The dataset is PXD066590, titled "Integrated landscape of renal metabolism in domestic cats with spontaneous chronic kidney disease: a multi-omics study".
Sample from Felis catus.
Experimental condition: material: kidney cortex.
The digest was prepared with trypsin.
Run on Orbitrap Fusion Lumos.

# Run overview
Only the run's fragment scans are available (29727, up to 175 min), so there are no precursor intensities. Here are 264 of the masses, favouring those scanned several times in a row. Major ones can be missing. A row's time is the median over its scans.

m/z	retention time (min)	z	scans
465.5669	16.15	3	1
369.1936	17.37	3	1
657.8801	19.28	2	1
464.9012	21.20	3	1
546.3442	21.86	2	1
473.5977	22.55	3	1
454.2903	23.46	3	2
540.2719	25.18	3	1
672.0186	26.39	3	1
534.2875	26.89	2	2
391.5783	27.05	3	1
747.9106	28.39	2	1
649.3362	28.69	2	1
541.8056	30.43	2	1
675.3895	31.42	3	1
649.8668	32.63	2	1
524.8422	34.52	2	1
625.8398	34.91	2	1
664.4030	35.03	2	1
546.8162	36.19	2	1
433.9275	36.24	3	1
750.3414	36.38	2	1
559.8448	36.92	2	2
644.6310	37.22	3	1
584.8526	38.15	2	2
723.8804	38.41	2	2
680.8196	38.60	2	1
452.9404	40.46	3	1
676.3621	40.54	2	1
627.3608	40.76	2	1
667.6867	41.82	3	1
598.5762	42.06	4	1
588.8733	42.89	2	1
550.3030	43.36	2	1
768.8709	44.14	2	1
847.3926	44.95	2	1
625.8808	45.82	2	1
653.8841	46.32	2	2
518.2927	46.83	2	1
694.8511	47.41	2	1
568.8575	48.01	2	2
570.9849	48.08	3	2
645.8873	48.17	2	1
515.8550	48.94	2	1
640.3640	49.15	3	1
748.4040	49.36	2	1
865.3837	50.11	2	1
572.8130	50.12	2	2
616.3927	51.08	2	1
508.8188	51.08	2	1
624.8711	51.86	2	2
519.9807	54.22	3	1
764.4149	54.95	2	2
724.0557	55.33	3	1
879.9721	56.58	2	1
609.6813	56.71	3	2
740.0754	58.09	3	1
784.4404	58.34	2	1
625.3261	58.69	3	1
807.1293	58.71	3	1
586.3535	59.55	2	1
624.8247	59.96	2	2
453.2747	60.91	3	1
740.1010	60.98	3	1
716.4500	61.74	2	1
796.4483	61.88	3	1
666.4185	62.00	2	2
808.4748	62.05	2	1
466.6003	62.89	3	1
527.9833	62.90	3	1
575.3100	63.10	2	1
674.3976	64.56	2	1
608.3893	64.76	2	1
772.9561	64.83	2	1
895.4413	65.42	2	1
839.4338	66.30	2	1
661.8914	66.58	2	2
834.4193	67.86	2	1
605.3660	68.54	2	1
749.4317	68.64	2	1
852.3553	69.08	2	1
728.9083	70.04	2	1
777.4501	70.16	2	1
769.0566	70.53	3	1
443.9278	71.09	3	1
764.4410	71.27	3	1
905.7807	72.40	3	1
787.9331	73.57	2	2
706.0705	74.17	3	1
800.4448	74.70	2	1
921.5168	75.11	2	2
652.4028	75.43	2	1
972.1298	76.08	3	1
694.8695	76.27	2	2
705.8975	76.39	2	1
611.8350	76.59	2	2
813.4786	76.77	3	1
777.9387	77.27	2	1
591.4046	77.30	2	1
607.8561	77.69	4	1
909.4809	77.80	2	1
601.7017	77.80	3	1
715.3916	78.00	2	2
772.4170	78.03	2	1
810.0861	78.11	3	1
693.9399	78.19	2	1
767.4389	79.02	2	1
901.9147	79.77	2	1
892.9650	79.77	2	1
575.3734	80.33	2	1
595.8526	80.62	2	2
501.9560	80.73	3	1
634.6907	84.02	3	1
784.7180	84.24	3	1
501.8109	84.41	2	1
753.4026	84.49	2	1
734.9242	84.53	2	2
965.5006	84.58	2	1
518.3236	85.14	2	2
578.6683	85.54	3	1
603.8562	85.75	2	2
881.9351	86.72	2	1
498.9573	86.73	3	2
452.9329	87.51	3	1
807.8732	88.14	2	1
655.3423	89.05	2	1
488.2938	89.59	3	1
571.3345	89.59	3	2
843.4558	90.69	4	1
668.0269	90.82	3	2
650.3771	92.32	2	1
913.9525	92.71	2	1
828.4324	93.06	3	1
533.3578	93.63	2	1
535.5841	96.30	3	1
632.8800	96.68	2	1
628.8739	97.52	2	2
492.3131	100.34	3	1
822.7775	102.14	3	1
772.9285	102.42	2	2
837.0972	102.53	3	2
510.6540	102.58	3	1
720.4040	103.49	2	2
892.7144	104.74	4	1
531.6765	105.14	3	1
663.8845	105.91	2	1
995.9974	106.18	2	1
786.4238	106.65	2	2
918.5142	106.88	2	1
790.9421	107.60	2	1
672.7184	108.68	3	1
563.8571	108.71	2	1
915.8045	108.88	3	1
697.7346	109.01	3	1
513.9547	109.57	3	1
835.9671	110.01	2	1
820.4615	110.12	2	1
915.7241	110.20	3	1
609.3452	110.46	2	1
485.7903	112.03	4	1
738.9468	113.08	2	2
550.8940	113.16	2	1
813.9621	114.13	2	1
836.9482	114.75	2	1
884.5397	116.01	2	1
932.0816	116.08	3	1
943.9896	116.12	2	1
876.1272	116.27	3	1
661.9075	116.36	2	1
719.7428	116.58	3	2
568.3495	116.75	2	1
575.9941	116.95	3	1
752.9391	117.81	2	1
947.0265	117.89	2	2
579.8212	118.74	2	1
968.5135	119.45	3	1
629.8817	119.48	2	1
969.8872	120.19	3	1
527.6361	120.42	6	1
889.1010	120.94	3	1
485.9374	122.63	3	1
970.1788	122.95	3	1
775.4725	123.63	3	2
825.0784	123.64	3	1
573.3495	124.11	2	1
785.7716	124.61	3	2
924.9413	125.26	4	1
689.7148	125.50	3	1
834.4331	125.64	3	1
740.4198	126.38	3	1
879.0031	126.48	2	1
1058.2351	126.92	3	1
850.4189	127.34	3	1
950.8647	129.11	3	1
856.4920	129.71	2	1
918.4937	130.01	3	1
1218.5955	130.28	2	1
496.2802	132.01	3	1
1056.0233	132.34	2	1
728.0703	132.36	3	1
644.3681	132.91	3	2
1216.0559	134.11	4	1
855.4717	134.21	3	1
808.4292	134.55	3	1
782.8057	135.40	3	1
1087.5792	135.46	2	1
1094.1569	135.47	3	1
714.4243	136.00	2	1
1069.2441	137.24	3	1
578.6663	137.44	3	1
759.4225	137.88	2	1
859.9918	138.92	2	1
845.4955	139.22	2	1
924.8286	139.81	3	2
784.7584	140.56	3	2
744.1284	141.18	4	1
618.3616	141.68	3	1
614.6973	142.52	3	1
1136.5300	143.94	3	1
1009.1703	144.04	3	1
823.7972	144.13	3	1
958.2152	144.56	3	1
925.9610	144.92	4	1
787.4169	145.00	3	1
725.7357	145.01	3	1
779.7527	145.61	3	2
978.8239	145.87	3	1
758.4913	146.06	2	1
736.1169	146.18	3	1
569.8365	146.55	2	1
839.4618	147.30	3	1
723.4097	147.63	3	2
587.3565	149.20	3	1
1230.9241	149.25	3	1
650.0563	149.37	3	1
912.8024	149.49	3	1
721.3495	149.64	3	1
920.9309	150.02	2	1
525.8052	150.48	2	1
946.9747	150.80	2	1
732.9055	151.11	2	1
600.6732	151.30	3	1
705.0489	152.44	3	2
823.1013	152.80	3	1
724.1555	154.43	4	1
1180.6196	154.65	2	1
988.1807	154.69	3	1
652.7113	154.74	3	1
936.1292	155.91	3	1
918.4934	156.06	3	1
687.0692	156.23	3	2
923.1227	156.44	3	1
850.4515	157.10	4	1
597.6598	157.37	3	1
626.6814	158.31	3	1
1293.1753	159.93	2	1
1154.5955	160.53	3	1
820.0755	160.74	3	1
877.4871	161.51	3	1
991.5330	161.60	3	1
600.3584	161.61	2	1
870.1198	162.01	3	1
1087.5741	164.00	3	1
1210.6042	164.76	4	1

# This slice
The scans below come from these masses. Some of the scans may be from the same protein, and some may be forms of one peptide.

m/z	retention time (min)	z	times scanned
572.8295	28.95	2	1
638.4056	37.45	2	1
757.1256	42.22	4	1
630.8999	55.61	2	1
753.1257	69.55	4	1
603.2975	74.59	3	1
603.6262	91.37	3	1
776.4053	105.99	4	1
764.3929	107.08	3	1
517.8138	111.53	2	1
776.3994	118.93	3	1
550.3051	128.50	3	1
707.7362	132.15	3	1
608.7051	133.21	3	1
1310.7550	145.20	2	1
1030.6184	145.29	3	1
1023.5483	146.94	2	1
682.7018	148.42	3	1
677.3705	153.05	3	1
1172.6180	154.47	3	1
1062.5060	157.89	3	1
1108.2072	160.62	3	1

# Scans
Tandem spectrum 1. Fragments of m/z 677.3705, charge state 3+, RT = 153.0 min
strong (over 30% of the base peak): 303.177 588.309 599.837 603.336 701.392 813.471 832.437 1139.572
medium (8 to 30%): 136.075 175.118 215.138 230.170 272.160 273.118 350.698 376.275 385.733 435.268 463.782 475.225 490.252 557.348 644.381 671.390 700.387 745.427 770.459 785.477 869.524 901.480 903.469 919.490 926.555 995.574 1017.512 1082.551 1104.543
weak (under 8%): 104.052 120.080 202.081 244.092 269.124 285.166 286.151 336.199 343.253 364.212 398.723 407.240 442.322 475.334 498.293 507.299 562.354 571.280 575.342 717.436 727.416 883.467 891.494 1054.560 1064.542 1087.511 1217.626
Likeliest peptide: (+229.16)-MELPIISNAMLIGDQR, probability 0.99
From: Long-chain-fatty-acid--CoA ligase ACSBG1 (ACSBG1, A0ABI7Z3X1)
Peak annotations: imm(M) (104.052), y1 (175.118), int. SN (202.081), intact tag (230.170), int. DQ (244.092), int. SNA (273.118), y2-H2O (285.166), y2-NH3 (286.151), y2 (303.177), y4 (475.225), b2 (490.252), y5-NH3 (571.280), a3 (575.342), y5 (588.309), b3 (603.336), b4 (700.387), y6 (701.392), a5 (785.477), b5 (813.471), y7 (832.437), y8 (903.469), b6 (926.555), b7-H2O (995.574), y9 (1017.512), y10-NH3 (1087.511), y10 (1104.543), y11 (1217.626)

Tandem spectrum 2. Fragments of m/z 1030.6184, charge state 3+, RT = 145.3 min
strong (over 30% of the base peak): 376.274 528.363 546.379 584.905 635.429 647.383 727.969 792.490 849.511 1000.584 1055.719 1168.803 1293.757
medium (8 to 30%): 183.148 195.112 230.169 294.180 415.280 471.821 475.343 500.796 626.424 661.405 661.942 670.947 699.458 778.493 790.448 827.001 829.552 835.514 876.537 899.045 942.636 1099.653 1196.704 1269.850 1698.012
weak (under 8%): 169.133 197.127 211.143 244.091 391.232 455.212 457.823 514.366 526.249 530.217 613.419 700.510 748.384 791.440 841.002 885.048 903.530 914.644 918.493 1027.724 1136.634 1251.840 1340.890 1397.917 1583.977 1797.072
Likeliest peptide: (+229.16)-LK(+229.16)EIIITAGGENVPPVPIEDAVK(+229.16), probability 0.99
From: Long-chain-fatty-acid--CoA ligase ACSBG1 (ACSBG1, A0ABI7Z3X1)
Peak annotations: int. VP-CO (169.133), int. PI-CO (183.148), int. PP (195.112), int. VP (197.127), int. PI (211.143), intact tag (230.169), int. EN (244.091), int. VPP (294.180), y1 (376.274), int. PPVP (391.232), b3^2 (415.280), int. PIED (455.212), b4^2 (471.821), y2 (475.343), y7^2 (500.796), int. PIEDA (526.249), b5^2 (528.363), y3 (546.379), b6^2 (584.905), b7-H2O^2 (626.424), b7^2 (635.429), y10^2 (647.383), y4 (661.405), b8-H2O^2 (661.942), b8^2 (670.947), b9^2 (699.458), b2 (700.510), b10^2 (727.969), y5 (790.448), b11^2 (792.490), b3 (829.552), b12-NH3^2 (841.002), b12^2 (849.511), b13^2 (899.045), y6 (903.530), a4 (914.644), b4 (942.636), y7 (1000.584), a5 (1027.724), b5 (1055.719), y8 (1099.653), b6 (1168.803), y9 (1196.704), b7-H2O (1251.840), b7 (1269.850), y10 (1293.757), b8 (1340.890), b9 (1397.917), b11 (1583.977), b12 (1698.012), b13 (1797.072)

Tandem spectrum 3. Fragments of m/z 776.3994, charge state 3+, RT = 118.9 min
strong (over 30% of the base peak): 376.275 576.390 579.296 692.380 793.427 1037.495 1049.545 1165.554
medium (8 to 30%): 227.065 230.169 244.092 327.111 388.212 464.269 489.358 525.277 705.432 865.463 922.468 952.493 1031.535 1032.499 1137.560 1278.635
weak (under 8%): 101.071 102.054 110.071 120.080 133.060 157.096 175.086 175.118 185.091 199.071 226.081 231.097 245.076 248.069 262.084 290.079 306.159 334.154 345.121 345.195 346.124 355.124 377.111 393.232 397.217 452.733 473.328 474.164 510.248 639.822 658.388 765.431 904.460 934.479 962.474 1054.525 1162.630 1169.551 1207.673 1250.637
Likeliest peptide: (+229.16)-YADLTEDQLPSC(+57.02)ESLK(+229.16), probability 0.99
From: Phosphoglycerate mutase (PGAM1, A0ABI7Y6N8)
Peak annotations: imm(Q) (101.071), imm(E) (102.054), int. PS-CO (157.096), int. PS (185.091), int. ED-H2O (227.065), intact tag (230.169), int. TE (231.097), int. DQ (244.092), int. ED (245.076), int. SC(+57.02) (248.069), int. C(+57.02)E-CO (262.084), int. C(+57.02)E (290.079), int. PSC(+57.02)-H2O (327.111), int. PSC(+57.02) (345.121), int. TED (346.124), y1 (376.275), int. SC(+57.02)E (377.111), b1 (393.232), b2 (464.269), int. PSC(+57.02)E (474.164), y2 (489.358), y7^2 (525.277), y3 (576.390), b3 (579.296), b4 (692.380), y4 (705.432), a5 (765.431), b5 (793.427), y5 (865.463), b6-H2O (904.460), b6 (922.468), y6-H2O (934.479), y6 (952.493), y7-H2O (1031.535), b7 (1037.495), y7 (1049.545), a8 (1137.560), y8 (1162.630), b8 (1165.554), a9 (1250.637), b9 (1278.635)

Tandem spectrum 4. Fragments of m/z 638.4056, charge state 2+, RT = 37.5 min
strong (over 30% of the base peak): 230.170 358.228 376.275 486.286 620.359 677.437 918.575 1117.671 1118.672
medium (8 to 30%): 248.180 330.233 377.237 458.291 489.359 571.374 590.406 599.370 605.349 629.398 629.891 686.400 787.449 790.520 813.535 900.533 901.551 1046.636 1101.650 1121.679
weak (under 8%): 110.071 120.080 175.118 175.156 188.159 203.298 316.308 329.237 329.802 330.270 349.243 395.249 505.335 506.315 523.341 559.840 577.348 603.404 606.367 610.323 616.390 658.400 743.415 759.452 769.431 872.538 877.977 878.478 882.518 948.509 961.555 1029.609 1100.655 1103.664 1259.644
Likeliest peptide: (+229.16)-QQISTLK(+229.16), probability 0.99
From: General vesicular transport factor p115 (USO1, A0ABI7X9N0)
Peak annotations: intact tag (230.170), a1 (330.233), b1 (358.228), y1 (376.275), a2 (458.291), b2 (486.286), y2 (489.359), a3 (571.374), y3 (590.406), b3 (599.370), prec-H2O^2 (629.398), prec-NH3^2 (629.891), y4 (677.437), b4 (686.400), a5 (759.452), b5-H2O (769.431), b5 (787.449), y5 (790.520), a6 (872.538), b6-H2O (882.518), b6 (900.533), y6-NH3 (901.551), y6 (918.575)

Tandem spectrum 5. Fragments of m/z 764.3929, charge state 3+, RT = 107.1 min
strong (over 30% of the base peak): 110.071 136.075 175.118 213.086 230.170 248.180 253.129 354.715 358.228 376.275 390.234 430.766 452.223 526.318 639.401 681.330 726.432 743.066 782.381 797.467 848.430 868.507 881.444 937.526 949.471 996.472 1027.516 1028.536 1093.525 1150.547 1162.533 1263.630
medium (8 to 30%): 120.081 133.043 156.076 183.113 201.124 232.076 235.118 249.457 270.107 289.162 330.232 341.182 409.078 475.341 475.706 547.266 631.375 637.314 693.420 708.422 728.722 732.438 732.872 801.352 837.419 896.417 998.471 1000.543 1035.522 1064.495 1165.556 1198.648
Likeliest peptide: (+229.16)-QPALSAAC(+57.02)LGPDVTTQYGGR, probability 0.99
From: Acylamino-acid-releasing enzyme (RNF123, A0ABI7ZM50)
Peak annotations: imm(C(cam)) (133.043), imm(Y) (136.075), y1 (175.118), int. LS-H2O (183.113), int. LS (201.124), int. PD (213.086), intact tag (230.170), int. AC(+57.02) (232.076), int. GPD (270.107), y3 (289.162), a1 (330.232), b1 (358.228), y4 (452.223), b3 (526.318), y10^2 (547.266), b4 (639.401), y6 (681.330), b5-H2O (708.422), b5 (726.432), y7 (782.381), b6 (797.467), b7 (868.507), y8 (881.444), y9 (996.472), a8 (1000.543), b8 (1028.536), y10 (1093.525), y11 (1150.547), b10 (1198.648), y12 (1263.630)

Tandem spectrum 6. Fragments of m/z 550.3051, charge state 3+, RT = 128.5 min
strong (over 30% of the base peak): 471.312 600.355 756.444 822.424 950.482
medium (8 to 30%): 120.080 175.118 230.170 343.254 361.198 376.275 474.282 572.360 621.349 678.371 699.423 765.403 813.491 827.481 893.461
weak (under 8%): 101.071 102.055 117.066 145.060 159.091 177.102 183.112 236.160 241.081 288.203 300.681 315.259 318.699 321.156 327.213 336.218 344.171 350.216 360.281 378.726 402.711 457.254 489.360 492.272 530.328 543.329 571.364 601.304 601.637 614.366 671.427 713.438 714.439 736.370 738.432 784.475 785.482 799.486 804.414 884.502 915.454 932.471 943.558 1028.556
Likeliest peptide: (+229.16)-IQEVGAGSGFLWR, probability 0.99
From: Long-chain-fatty-acid--CoA ligase ACSBG1 (ACSBG1, A0ABI7Z3X1)
Peak annotations: imm(Q) (101.071), imm(E) (102.055), int. GS-CO (117.066), imm(F) (120.080), int. GS (145.060), imm(W) (159.091), y1 (175.118), intact tag (230.170), a1 (315.259), b1 (343.254), y2-NH3 (344.171), y2 (361.198), y7-H2O^2 (402.711), y3-NH3 (457.254), b2 (471.312), y3 (474.282), a3 (572.360), b3 (600.355), y4 (621.349), a4 (671.427), y5 (678.371), b4 (699.423), b5-H2O (738.432), b5 (756.444), y6 (765.403), a6 (799.486), y7-H2O (804.414), y7 (822.424), b6 (827.481), b7 (884.502), y8 (893.461), y9-H2O (932.471), y9 (950.482), b9 (1028.556)

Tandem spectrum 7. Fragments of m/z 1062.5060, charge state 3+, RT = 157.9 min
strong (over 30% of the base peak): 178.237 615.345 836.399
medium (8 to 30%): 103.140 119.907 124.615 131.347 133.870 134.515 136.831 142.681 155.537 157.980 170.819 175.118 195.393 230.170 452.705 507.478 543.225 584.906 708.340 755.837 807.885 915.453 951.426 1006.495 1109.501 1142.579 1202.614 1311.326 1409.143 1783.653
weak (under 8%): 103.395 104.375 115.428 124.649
Likeliest peptide: (+229.16)-SDFEQN(+0.98)GTMGNVC(+57.02)LFLNLANDPTIER, probability 0.90
From: Vacuolar proton pump subunit B (ATP6V1B1, A0ABI7XNK7)
Peak annotations: y1 (175.118), intact tag (230.170), y5 (615.345), b4 (708.340), b5 (836.399), y8 (915.453), b6 (951.426), b8 (1109.501), y10 (1142.579)

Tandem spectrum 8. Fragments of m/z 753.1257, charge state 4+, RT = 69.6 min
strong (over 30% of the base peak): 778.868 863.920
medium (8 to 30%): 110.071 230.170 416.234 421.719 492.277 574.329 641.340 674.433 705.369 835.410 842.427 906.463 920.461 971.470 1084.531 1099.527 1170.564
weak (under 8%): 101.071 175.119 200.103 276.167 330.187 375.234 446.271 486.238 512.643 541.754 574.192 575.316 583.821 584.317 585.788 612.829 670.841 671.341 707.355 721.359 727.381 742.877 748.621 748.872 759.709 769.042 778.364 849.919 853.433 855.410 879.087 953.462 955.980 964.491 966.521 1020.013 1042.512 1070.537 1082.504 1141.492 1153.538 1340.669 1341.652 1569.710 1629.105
Likeliest peptide: (+229.16)-ADSRPGGLPSGGC(+57.02)DLGIAQEHMQAVTR, probability 0.99
From: Vacuolar proton pump subunit B (ATP6V1B1, A0ABI7XNK7)
Peak annotations: imm(Q) (101.071), imm(H) (110.071), y1 (175.119), int. AQ (200.103), intact tag (230.170), y2 (276.167), b4^2 (330.187), y3 (375.234), b2 (416.234), y7^2 (421.719), y4 (446.271), y8^2 (486.238), b8^2 (492.277), y9-NH3^2 (541.754), int. PSGGC(+57.02)D (574.192), y5 (574.329), b10-H2O^2 (575.316), b10^2 (584.317), y10^2 (585.788), b11^2 (612.829), b12^2 (641.340), y12^2 (670.841), y12^2 iso1 (671.341), y6 (705.369), b13^2 (721.359), y13^2 (727.381), prec-H2O^4 (748.621), prec-NH3^4 (748.872), b21^3 (769.042), b14^2 (778.868), b15^2 (835.410), y7 (842.427), b7-NH3 (853.433), b23^3 (855.410), b16^2 (863.920), b24^3 (879.087), b17^2 (920.461), y8-H2O (953.462), b18^2 (955.980), b8-NH3 (966.521), y8 (971.470), b19^2 (1020.013), y9-NH3 (1082.504), b20^2 (1084.531), y9 (1099.527), y10-NH3 (1153.538), y10 (1170.564), y12 (1340.669)

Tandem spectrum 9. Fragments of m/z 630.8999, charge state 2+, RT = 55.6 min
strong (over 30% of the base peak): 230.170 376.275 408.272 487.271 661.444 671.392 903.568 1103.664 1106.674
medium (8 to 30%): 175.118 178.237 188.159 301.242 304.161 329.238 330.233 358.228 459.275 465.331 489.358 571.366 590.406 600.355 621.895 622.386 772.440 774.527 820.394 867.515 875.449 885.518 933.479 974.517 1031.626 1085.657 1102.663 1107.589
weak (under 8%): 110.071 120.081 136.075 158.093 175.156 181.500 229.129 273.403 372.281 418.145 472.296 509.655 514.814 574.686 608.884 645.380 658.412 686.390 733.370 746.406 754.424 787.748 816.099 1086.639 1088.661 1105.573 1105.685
Likeliest peptide: (+229.16)-QELATLK(+229.16), probability 0.99
From: General vesicular transport factor p115 (USO1, A0ABI7X9N0)
Peak annotations: intact tag (230.170), a1 (330.233), b1 (358.228), y1 (376.275), a2 (459.275), b2 (487.271), y2 (489.358), y3 (590.406), b3 (600.355), prec-H2O^2 (621.895), prec-NH3^2 (622.386), y4 (661.444), b4 (671.392), b5-H2O (754.424), b5 (772.440), y5 (774.527), b6-H2O (867.515), b6 (885.518), y6 (903.568)
Probable second peptide in the scan: (+229.16)-VLSC(+57.02)GEVIR, charge 2, m/z 631.36; its peaks: y1 (175.118), b5 (746.406), y7 (820.394), b6 (875.449), y8 (933.479), b7 (974.517)

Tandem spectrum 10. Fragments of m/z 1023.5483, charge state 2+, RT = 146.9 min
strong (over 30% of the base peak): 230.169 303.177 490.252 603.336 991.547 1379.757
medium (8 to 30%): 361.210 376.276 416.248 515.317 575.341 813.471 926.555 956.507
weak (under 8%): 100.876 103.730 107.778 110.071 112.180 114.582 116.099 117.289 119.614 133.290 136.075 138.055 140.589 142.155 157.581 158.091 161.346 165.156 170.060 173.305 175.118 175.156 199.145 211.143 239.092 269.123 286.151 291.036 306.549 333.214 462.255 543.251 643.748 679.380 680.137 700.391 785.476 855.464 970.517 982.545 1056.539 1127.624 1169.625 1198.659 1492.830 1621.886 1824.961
Compared with scan 1, the neutral mass is about 15.99 Da heavier. Shared peaks include that scan's b2, b3, b4, b5, b6, y1 and y2.
Likeliest peptide: (+229.16)-MELPIISNAM(+15.99)LIGDQR, probability 0.99
From: Long-chain-fatty-acid--CoA ligase ACSBG1 (ACSBG1, A0ABI7Z3X1)
Peak annotations: y1-NH3 (158.091), y1 (175.118), int. LP (211.143), intact tag (230.169), y2-NH3 (286.151), y2 (303.177), a1 (333.214), b1 (361.210), a2 (462.255), b2 (490.252), a3 (575.341), b3 (603.336), b4 (700.391), a5 (785.476), b5 (813.471), y8-CH4SO (855.464), b6 (926.555), prec-CH4SO^2 (991.547), y10-CH4SO (1056.539), b8 (1127.624), y11-CH4SO (1169.625), b9 (1198.659), y13-CH4SO (1379.757), y15-CH4SO (1621.886)

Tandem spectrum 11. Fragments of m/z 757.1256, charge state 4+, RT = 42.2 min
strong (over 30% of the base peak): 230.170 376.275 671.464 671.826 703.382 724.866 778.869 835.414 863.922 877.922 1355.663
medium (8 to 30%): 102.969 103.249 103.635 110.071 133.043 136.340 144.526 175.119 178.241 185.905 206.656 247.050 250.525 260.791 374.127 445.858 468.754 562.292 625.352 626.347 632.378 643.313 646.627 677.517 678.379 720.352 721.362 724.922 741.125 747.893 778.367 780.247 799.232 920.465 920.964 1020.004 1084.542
Against scan 8, this peptide measures about 16.00 Da heavier. Shared peaks include that scan's b14^2, b15^2, b16^2, b17^2, b19^2, b20^2 and y1. Moved by the same mass: scan 8's y6 to 721.362.
Likeliest peptide: (+229.16)-ADSRPGGLPSGGC(+57.02)DLGIAQEHM(+15.99)QAVTR, probability 0.90
From: Vacuolar proton pump subunit B (ATP6V1B1, A0ABI7XNK7)
Peak annotations: imm(H) (110.071), imm(C(cam)) (133.043), y1 (175.119), intact tag (230.170), y6 (721.362), prec-CH4SO^4 (741.125), b14^2 (778.869), b15^2 (835.414), b16^2 (863.922), b17^2 (920.465), b17^2 iso1 (920.964), b19^2 (1020.004), b20^2 (1084.542)

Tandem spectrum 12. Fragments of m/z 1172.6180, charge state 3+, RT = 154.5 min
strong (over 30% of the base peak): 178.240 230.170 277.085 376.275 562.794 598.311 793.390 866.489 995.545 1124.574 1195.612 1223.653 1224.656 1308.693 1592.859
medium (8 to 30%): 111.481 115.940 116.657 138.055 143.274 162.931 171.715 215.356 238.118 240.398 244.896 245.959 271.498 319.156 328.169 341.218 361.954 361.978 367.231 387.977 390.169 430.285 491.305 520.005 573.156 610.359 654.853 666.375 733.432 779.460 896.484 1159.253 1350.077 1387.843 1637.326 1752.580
Likeliest peptide: (+229.16)-HLEGLSEEAIM(+15.99)ELNLPTGIPMVYELDK(+229.16), probability 0.98
From: Phosphoglycerate mutase (PGAM1, A0ABI7Y6N8)
Peak annotations: intact tag (230.170), int. M(+15.99)E (277.085), int. PMV (328.169), int. LNL (341.218), b1 (367.231), y1 (376.275), int. IM(+15.99)E (390.169), y2 (491.305), b8^2 (562.794), b9^2 (598.311), b10^2 (654.853), b4 (666.375), y4 (733.432), b5 (779.460), b6 (866.489), y5 (896.484), b7 (995.545), b8 (1124.574), b9 (1195.612), y8 (1223.653), y8 iso1 (1224.656), b10 (1308.693)

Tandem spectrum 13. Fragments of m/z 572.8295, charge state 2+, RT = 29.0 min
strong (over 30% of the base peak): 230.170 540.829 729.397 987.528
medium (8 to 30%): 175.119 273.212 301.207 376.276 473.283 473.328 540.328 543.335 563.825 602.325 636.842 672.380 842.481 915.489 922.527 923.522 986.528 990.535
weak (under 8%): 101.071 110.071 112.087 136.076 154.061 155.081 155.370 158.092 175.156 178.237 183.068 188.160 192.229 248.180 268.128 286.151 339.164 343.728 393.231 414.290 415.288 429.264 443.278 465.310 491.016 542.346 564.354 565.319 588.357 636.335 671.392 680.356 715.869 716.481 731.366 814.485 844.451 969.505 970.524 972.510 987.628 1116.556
Likeliest peptide: (+229.16)-AIEEGIQR, probability 0.99
From: Long-chain-fatty-acid--CoA ligase ACSBG1 (ACSBG1, A0ABI7Z3X1)
Peak annotations: imm(Q) (101.071), imm(R-NH3) (112.087), y1-NH3 (158.092), y1 (175.119), intact tag (230.170), a1 (273.212), y2-NH3 (286.151), b1 (301.207), b2 (414.290), y4 (473.283), b3 (543.335), prec-H2O^2 (563.825), y5 (602.325), b4 (672.380), b5 (729.397), y6 (731.366), a6 (814.485), b6 (842.481), y7 (844.451)

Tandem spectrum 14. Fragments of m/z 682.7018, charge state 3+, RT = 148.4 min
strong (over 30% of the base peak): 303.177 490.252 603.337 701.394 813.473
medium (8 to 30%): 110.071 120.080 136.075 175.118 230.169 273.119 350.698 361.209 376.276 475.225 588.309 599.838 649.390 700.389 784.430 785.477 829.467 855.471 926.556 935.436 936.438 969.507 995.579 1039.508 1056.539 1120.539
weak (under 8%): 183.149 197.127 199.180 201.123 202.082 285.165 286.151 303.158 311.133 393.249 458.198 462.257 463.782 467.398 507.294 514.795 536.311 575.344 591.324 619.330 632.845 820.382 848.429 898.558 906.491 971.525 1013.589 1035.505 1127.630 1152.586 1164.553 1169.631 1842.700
Same neutral mass as scan 10, at another charge. Recurring here: that scan's b2, b3, b4, b5, b6, b8, y1 and y2.
Likeliest peptide: (+229.16)-MELPIISNAM(+15.99)LIGDQR, probability 0.99
From: Long-chain-fatty-acid--CoA ligase ACSBG1 (ACSBG1, A0ABI7Z3X1)
Peak annotations: y1 (175.118), int. IS (201.123), int. SN (202.082), intact tag (230.169), int. SNA (273.119), y2-H2O (285.165), y2-NH3 (286.151), y2 (303.177), b1 (361.209), y4-NH3 (458.198), a2 (462.257), y4 (475.225), b2 (490.252), a3 (575.344), y5 (588.309), b3 (603.337), b4 (700.389), y6 (701.394), y7-CH4SO (784.430), a5 (785.477), b5 (813.473), y7 (848.429), y8-CH4SO (855.471), a6 (898.558), b6 (926.556), y9-CH4SO (969.507), b7-H2O (995.579), b7 (1013.589), y10-CH4SO (1056.539), y10 (1120.539), b8 (1127.630), y11-CH4SO (1169.631)

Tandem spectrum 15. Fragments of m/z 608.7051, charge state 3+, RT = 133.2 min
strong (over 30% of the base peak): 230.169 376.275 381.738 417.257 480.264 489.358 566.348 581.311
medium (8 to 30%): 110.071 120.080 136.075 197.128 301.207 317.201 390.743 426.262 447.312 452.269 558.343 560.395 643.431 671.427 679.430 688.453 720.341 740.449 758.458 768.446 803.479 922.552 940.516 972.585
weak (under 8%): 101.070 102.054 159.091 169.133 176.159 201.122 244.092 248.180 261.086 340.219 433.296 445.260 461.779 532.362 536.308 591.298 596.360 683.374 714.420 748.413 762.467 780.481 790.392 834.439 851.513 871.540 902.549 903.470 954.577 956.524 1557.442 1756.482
Likeliest peptide: (+229.16)-APPAITAAVDQALK(+229.16), probability 0.99
From: Peroxisomal 2,4-dienoyl-CoA reductase [(3E)-enoyl-CoA-producing] (DECR2, A0ABI7WN30)
Peak annotations: imm(Q) (101.070), intact tag (230.169), b1 (301.207), y1 (376.275), y2 (489.358), y3 (560.395), b4 (566.348), y4-NH3 (671.427), b5 (679.430), y4 (688.453), b6 (780.481), y5 (803.479), b7 (851.513), y6 (902.549), b8 (922.552)

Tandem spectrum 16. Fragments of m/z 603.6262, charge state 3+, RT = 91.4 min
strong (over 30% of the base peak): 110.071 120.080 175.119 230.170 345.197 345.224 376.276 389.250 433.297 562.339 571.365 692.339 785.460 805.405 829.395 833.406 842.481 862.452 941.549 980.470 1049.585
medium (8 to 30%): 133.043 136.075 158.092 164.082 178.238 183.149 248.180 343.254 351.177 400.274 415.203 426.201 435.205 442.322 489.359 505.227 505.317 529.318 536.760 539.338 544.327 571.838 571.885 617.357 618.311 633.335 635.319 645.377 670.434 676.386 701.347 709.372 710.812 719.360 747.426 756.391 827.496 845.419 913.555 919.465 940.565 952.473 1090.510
Likeliest peptide: (+229.16)-N(+0.98)C(+57.02)LTNFHGMDLTR, probability 0.99
From: Small ribosomal subunit protein eS1 (RPS3A, P61246)
Peak annotations: imm(H) (110.071), imm(F) (120.080), imm(C(cam)) (133.043), y1-NH3 (158.092), y1 (175.119), intact tag (230.170), b1 (345.197), y3 (389.250), y7^2 (415.203), b2 (505.227), b3 (618.311), y5 (635.319), y6 (692.339), b4-H2O (701.347), b10^2 (710.812), b4 (719.360), a5 (805.405), y7 (829.395), b5 (833.406), a6 (952.473), b6 (980.470), y9 (1090.510)

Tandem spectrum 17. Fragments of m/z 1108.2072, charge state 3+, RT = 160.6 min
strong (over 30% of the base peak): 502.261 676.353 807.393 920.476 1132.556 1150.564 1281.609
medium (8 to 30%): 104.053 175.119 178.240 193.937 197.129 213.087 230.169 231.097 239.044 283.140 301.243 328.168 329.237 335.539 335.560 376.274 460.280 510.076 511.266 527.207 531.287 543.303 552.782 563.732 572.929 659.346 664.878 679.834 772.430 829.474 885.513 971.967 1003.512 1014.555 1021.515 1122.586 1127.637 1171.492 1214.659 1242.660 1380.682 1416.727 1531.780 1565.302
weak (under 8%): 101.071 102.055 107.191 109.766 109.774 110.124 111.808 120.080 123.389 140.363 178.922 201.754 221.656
Likeliest peptide: (+229.16)-VMSEMLTEMVPGQEDSSDLELLQELNR, probability 0.99
From: Target of myb1 like 2 membrane trafficking protein (TOM1L2, A0ABI8AER0)
Peak annotations: imm(Q) (101.071), imm(E) (102.055), imm(M) (104.053), y1 (175.119), int. VP (197.129), int. TE-H2O (213.087), intact tag (230.169), int. TE (231.097), int. PGQ (283.140), a1 (301.243), int. MVP (328.168), b1 (329.237), b2 (460.280), int. PGQED (527.207), y4 (531.287), y5 (659.346), b4 (676.353), y6 (772.430), b5 (807.393), y7 (885.513), b6 (920.476), y17^2 (971.967), b7-H2O (1003.512), y8 (1014.555), b7 (1021.515), y9 (1127.637), b8-H2O (1132.556), b8 (1150.564), y10 (1242.660), b9 (1281.609), b10 (1380.682), y12 (1416.727)

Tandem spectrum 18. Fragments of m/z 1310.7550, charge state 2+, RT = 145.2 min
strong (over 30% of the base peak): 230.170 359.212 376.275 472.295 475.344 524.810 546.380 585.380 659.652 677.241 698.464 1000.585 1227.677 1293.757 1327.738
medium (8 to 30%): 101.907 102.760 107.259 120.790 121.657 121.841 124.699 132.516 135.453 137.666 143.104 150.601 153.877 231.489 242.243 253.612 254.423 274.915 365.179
Likeliest peptide: (+229.16)-EIIITAGGENVPPVPIEDAVK(+229.16) picked at isotope +1, probability 0.99
From: Long-chain-fatty-acid--CoA ligase ACSBG1 (ACSBG1, A0ABI7Z3X1)
Peak annotations: intact tag (230.170), b1 (359.212), y1 (376.275), b2 (472.295), y2 (475.344), y3 (546.380), b3 (585.380), b4 (698.464), y7 (1000.585), b10 (1227.677), y10 (1293.757)

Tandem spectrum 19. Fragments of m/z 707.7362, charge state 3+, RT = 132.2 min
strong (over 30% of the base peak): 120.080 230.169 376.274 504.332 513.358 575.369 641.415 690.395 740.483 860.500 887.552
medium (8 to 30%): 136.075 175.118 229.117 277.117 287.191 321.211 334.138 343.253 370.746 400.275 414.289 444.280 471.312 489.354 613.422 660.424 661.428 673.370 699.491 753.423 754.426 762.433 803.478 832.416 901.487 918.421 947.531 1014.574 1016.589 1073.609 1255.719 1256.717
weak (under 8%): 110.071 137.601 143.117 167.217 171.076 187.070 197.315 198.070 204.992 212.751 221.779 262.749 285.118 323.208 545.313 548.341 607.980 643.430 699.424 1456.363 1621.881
Likeliest peptide: (+229.16)-AIVQVFEGTSGIDAQK(+229.16), probability 0.98
From: Vacuolar proton pump subunit B (ATP6V1B1, A0ABI7XNK7)
Peak annotations: imm(F) (120.080), int. EG (187.070), int. ID (229.117), intact tag (230.169), int. FE (277.117), int. FEG (334.138), y1 (376.274), b2 (414.289), y2 (504.332), b3 (513.358), y3 (575.369), a4 (613.422), b4 (641.415), y4-NH3 (673.370), y4 (690.395), b5 (740.483), y5 (803.478), y6 (860.500), b6 (887.552), y7 (947.531), b7 (1016.589), b8 (1073.609)

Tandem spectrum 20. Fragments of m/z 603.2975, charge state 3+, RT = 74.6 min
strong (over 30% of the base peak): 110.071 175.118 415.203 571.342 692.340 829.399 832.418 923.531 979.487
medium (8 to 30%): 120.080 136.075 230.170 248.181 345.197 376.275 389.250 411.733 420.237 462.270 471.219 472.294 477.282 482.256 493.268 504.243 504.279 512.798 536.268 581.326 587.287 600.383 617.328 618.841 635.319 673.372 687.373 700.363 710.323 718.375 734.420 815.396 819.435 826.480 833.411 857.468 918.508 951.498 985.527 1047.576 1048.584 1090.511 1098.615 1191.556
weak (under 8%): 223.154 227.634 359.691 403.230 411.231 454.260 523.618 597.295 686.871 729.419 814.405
Relative to scan 16, this peptide measures about 0.99 Da lighter. Recurring here: that scan's y1, y3, y5, y6, y7, y7^2 and y9. Moved by the same mass: scan 16's b2 to 504.243, b3 to 617.328, b4 to 718.375, b5 to 832.418, b6 to 979.487.
Likeliest peptide: (+229.16)-NC(+57.02)LTNFHGMDLTR, probability 0.99
From: Small ribosomal subunit protein eS1 (RPS3A, P61246)
Peak annotations: imm(H) (110.071), imm(F) (120.080), y1 (175.118), intact tag (230.170), y3 (389.250), y7^2 (415.203), b2 (504.243), y4 (504.279), b8^2 (587.287), prec-H2O^3 (597.295), b3 (617.328), y5 (635.319), y6 (692.340), b4-H2O (700.363), b10^2 (710.323), b4 (718.375), b5-H2O (814.405), b5-NH3 (815.396), y7 (829.399), b5 (832.418), a6 (951.498), b6 (979.487), y9 (1090.511), y10 (1191.556)

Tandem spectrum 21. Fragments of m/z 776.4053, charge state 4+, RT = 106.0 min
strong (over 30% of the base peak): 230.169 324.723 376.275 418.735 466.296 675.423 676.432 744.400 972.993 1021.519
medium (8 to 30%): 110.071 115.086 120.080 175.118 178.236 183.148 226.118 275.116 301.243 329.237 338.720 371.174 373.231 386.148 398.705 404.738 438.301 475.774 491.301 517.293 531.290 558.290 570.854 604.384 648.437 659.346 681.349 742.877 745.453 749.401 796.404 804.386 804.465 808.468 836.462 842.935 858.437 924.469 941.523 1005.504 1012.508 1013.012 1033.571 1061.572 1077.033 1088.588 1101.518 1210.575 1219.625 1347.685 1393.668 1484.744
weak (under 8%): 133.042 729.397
Likeliest peptide: (+229.16)-VHPIC(+57.02)PQPPYTVHQMFHEALDK(+229.16), probability 0.99
From: Long-chain-fatty-acid--CoA ligase ACSBG1 (ACSBG1, A0ABI7Z3X1)
Peak annotations: imm(H) (110.071), imm(F) (120.080), imm(C(cam)) (133.042), int. PQ (226.118), intact tag (230.169), a1 (301.243), b1 (329.237), b4^2 (338.720), int. PIC(+57.02) (371.174), y1 (376.275), int. C(+57.02)PQ (386.148), b5^2 (418.735), a2 (438.301), b2 (466.296), y2 (491.301), b7^2 (531.290), int. PPYTV (558.290), y3 (604.384), a4 (648.437), y4 (675.423), b4 (676.432), y15^3 (681.349), y10^2 (742.877), y5 (804.465), a5 (808.468), b5 (836.462), y12^2 (842.935), y13^2 (924.469), y6 (941.523), y14^2 (972.993), y15-H2O^2 (1012.508), y15-NH3^2 (1013.012), y15^2 (1021.519), a7 (1033.571), b7 (1061.572), y16-NH3^2 (1077.033), y7 (1088.588), y8 (1219.625), y9 (1347.685), y10 (1484.744)

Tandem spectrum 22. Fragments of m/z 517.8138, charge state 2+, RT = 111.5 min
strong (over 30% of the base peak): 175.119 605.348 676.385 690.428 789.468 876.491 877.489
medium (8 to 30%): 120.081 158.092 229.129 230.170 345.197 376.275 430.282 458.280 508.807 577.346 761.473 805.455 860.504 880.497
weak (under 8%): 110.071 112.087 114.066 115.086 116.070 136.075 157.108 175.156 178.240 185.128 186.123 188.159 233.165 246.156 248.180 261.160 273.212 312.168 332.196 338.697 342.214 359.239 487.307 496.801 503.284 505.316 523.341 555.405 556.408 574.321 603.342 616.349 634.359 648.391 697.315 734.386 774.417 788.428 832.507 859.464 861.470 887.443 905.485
Likeliest peptide: (+229.16)-DLFALAR, probability 0.99
From: AAA+ ATPase domain-containing protein (AFG3L2, A0ABI7W9F3)
Peak annotations: imm(R-NH3) (112.087), imm(F) (120.081), y1-H2O (157.108), y1-NH3 (158.092), y1 (175.119), int. AL (185.128), y2-NH3 (229.129), intact tag (230.170), int. LF-CO (233.165), y2 (246.156), int. LF (261.160), int. LFA (332.196), y3-NH3 (342.214), b1 (345.197), y3 (359.239), b2 (458.280), prec-H2O^2 (508.807), y5 (577.346), b3 (605.348), a4 (648.391), b4 (676.385), y6 (690.428), a5 (761.473), b5 (789.468), a6 (832.507), b6 (860.504)

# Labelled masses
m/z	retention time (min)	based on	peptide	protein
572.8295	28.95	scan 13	(+229.16)-AIEEGIQR	ACSBG1
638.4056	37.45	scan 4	(+229.16)-QQISTLK(+229.16)	USO1
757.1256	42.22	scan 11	(+229.16)-ADSRPGGLPSGGC(+57.02)DLGIAQEHM(+15.99)QAVTR	ATP6V1B1
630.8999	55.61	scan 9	(+229.16)-QELATLK(+229.16)	USO1
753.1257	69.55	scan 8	(+229.16)-ADSRPGGLPSGGC(+57.02)DLGIAQEHMQAVTR	ATP6V1B1
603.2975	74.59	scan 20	(+229.16)-NC(+57.02)LTNFHGMDLTR	RPS3A
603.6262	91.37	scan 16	(+229.16)-N(+0.98)C(+57.02)LTNFHGMDLTR	RPS3A
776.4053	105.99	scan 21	(+229.16)-VHPIC(+57.02)PQPPYTVHQMFHEALDK(+229.16)	ACSBG1
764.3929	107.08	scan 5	(+229.16)-QPALSAAC(+57.02)LGPDVTTQYGGR	RNF123
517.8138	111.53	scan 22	(+229.16)-DLFALAR	AFG3L2
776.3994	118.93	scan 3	(+229.16)-YADLTEDQLPSC(+57.02)ESLK(+229.16)	PGAM1
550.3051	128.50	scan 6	(+229.16)-IQEVGAGSGFLWR	ACSBG1
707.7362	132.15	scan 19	(+229.16)-AIVQVFEGTSGIDAQK(+229.16)	ATP6V1B1
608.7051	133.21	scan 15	(+229.16)-APPAITAAVDQALK(+229.16)	DECR2
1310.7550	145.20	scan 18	(+229.16)-EIIITAGGENVPPVPIEDAVK(+229.16) picked at isotope +1	ACSBG1
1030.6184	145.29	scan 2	(+229.16)-LK(+229.16)EIIITAGGENVPPVPIEDAVK(+229.16)	ACSBG1
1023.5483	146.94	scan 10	(+229.16)-MELPIISNAM(+15.99)LIGDQR	ACSBG1
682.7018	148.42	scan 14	(+229.16)-MELPIISNAM(+15.99)LIGDQR	ACSBG1
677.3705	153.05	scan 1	(+229.16)-MELPIISNAMLIGDQR	ACSBG1
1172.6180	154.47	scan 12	(+229.16)-HLEGLSEEAIM(+15.99)ELNLPTGIPMVYELDK(+229.16)	PGAM1
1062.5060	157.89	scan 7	(+229.16)-SDFEQN(+0.98)GTMGNVC(+57.02)LFLNLANDPTIER	ATP6V1B1
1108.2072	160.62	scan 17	(+229.16)-VMSEMLTEMVPGQEDSSDLELLQELNR	TOM1L2

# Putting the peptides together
- Scans 1, 2, 6, 10, 13, 14, 18 and 21: 6 peptides of Long-chain-fatty-acid--CoA ligase ACSBG1 (ACSBG1, A0ABI7Z3X1). These scans cover residues 162-183, 454-466, 634-672 and 728-735 of its 792 residues.
- Scans 3 and 12: 2 peptides of Phosphoglycerate mutase (PGAM1, A0ABI7Y6N8). These scans cover residues 220-235 and 274-300 of its 332 residues.
- Scans 4 and 9: 2 peptides of General vesicular transport factor p115 (USO1, A0ABI7X9N0). These scans cover residues 682-688 and 804-810 of its 974 residues.
- Scans 7, 8, 11 and 19: 3 peptides of Vacuolar proton pump subunit B (ATP6V1B1, A0ABI7XNK7). These scans cover residues 5-31, 88-103 and 240-265 of its 513 residues.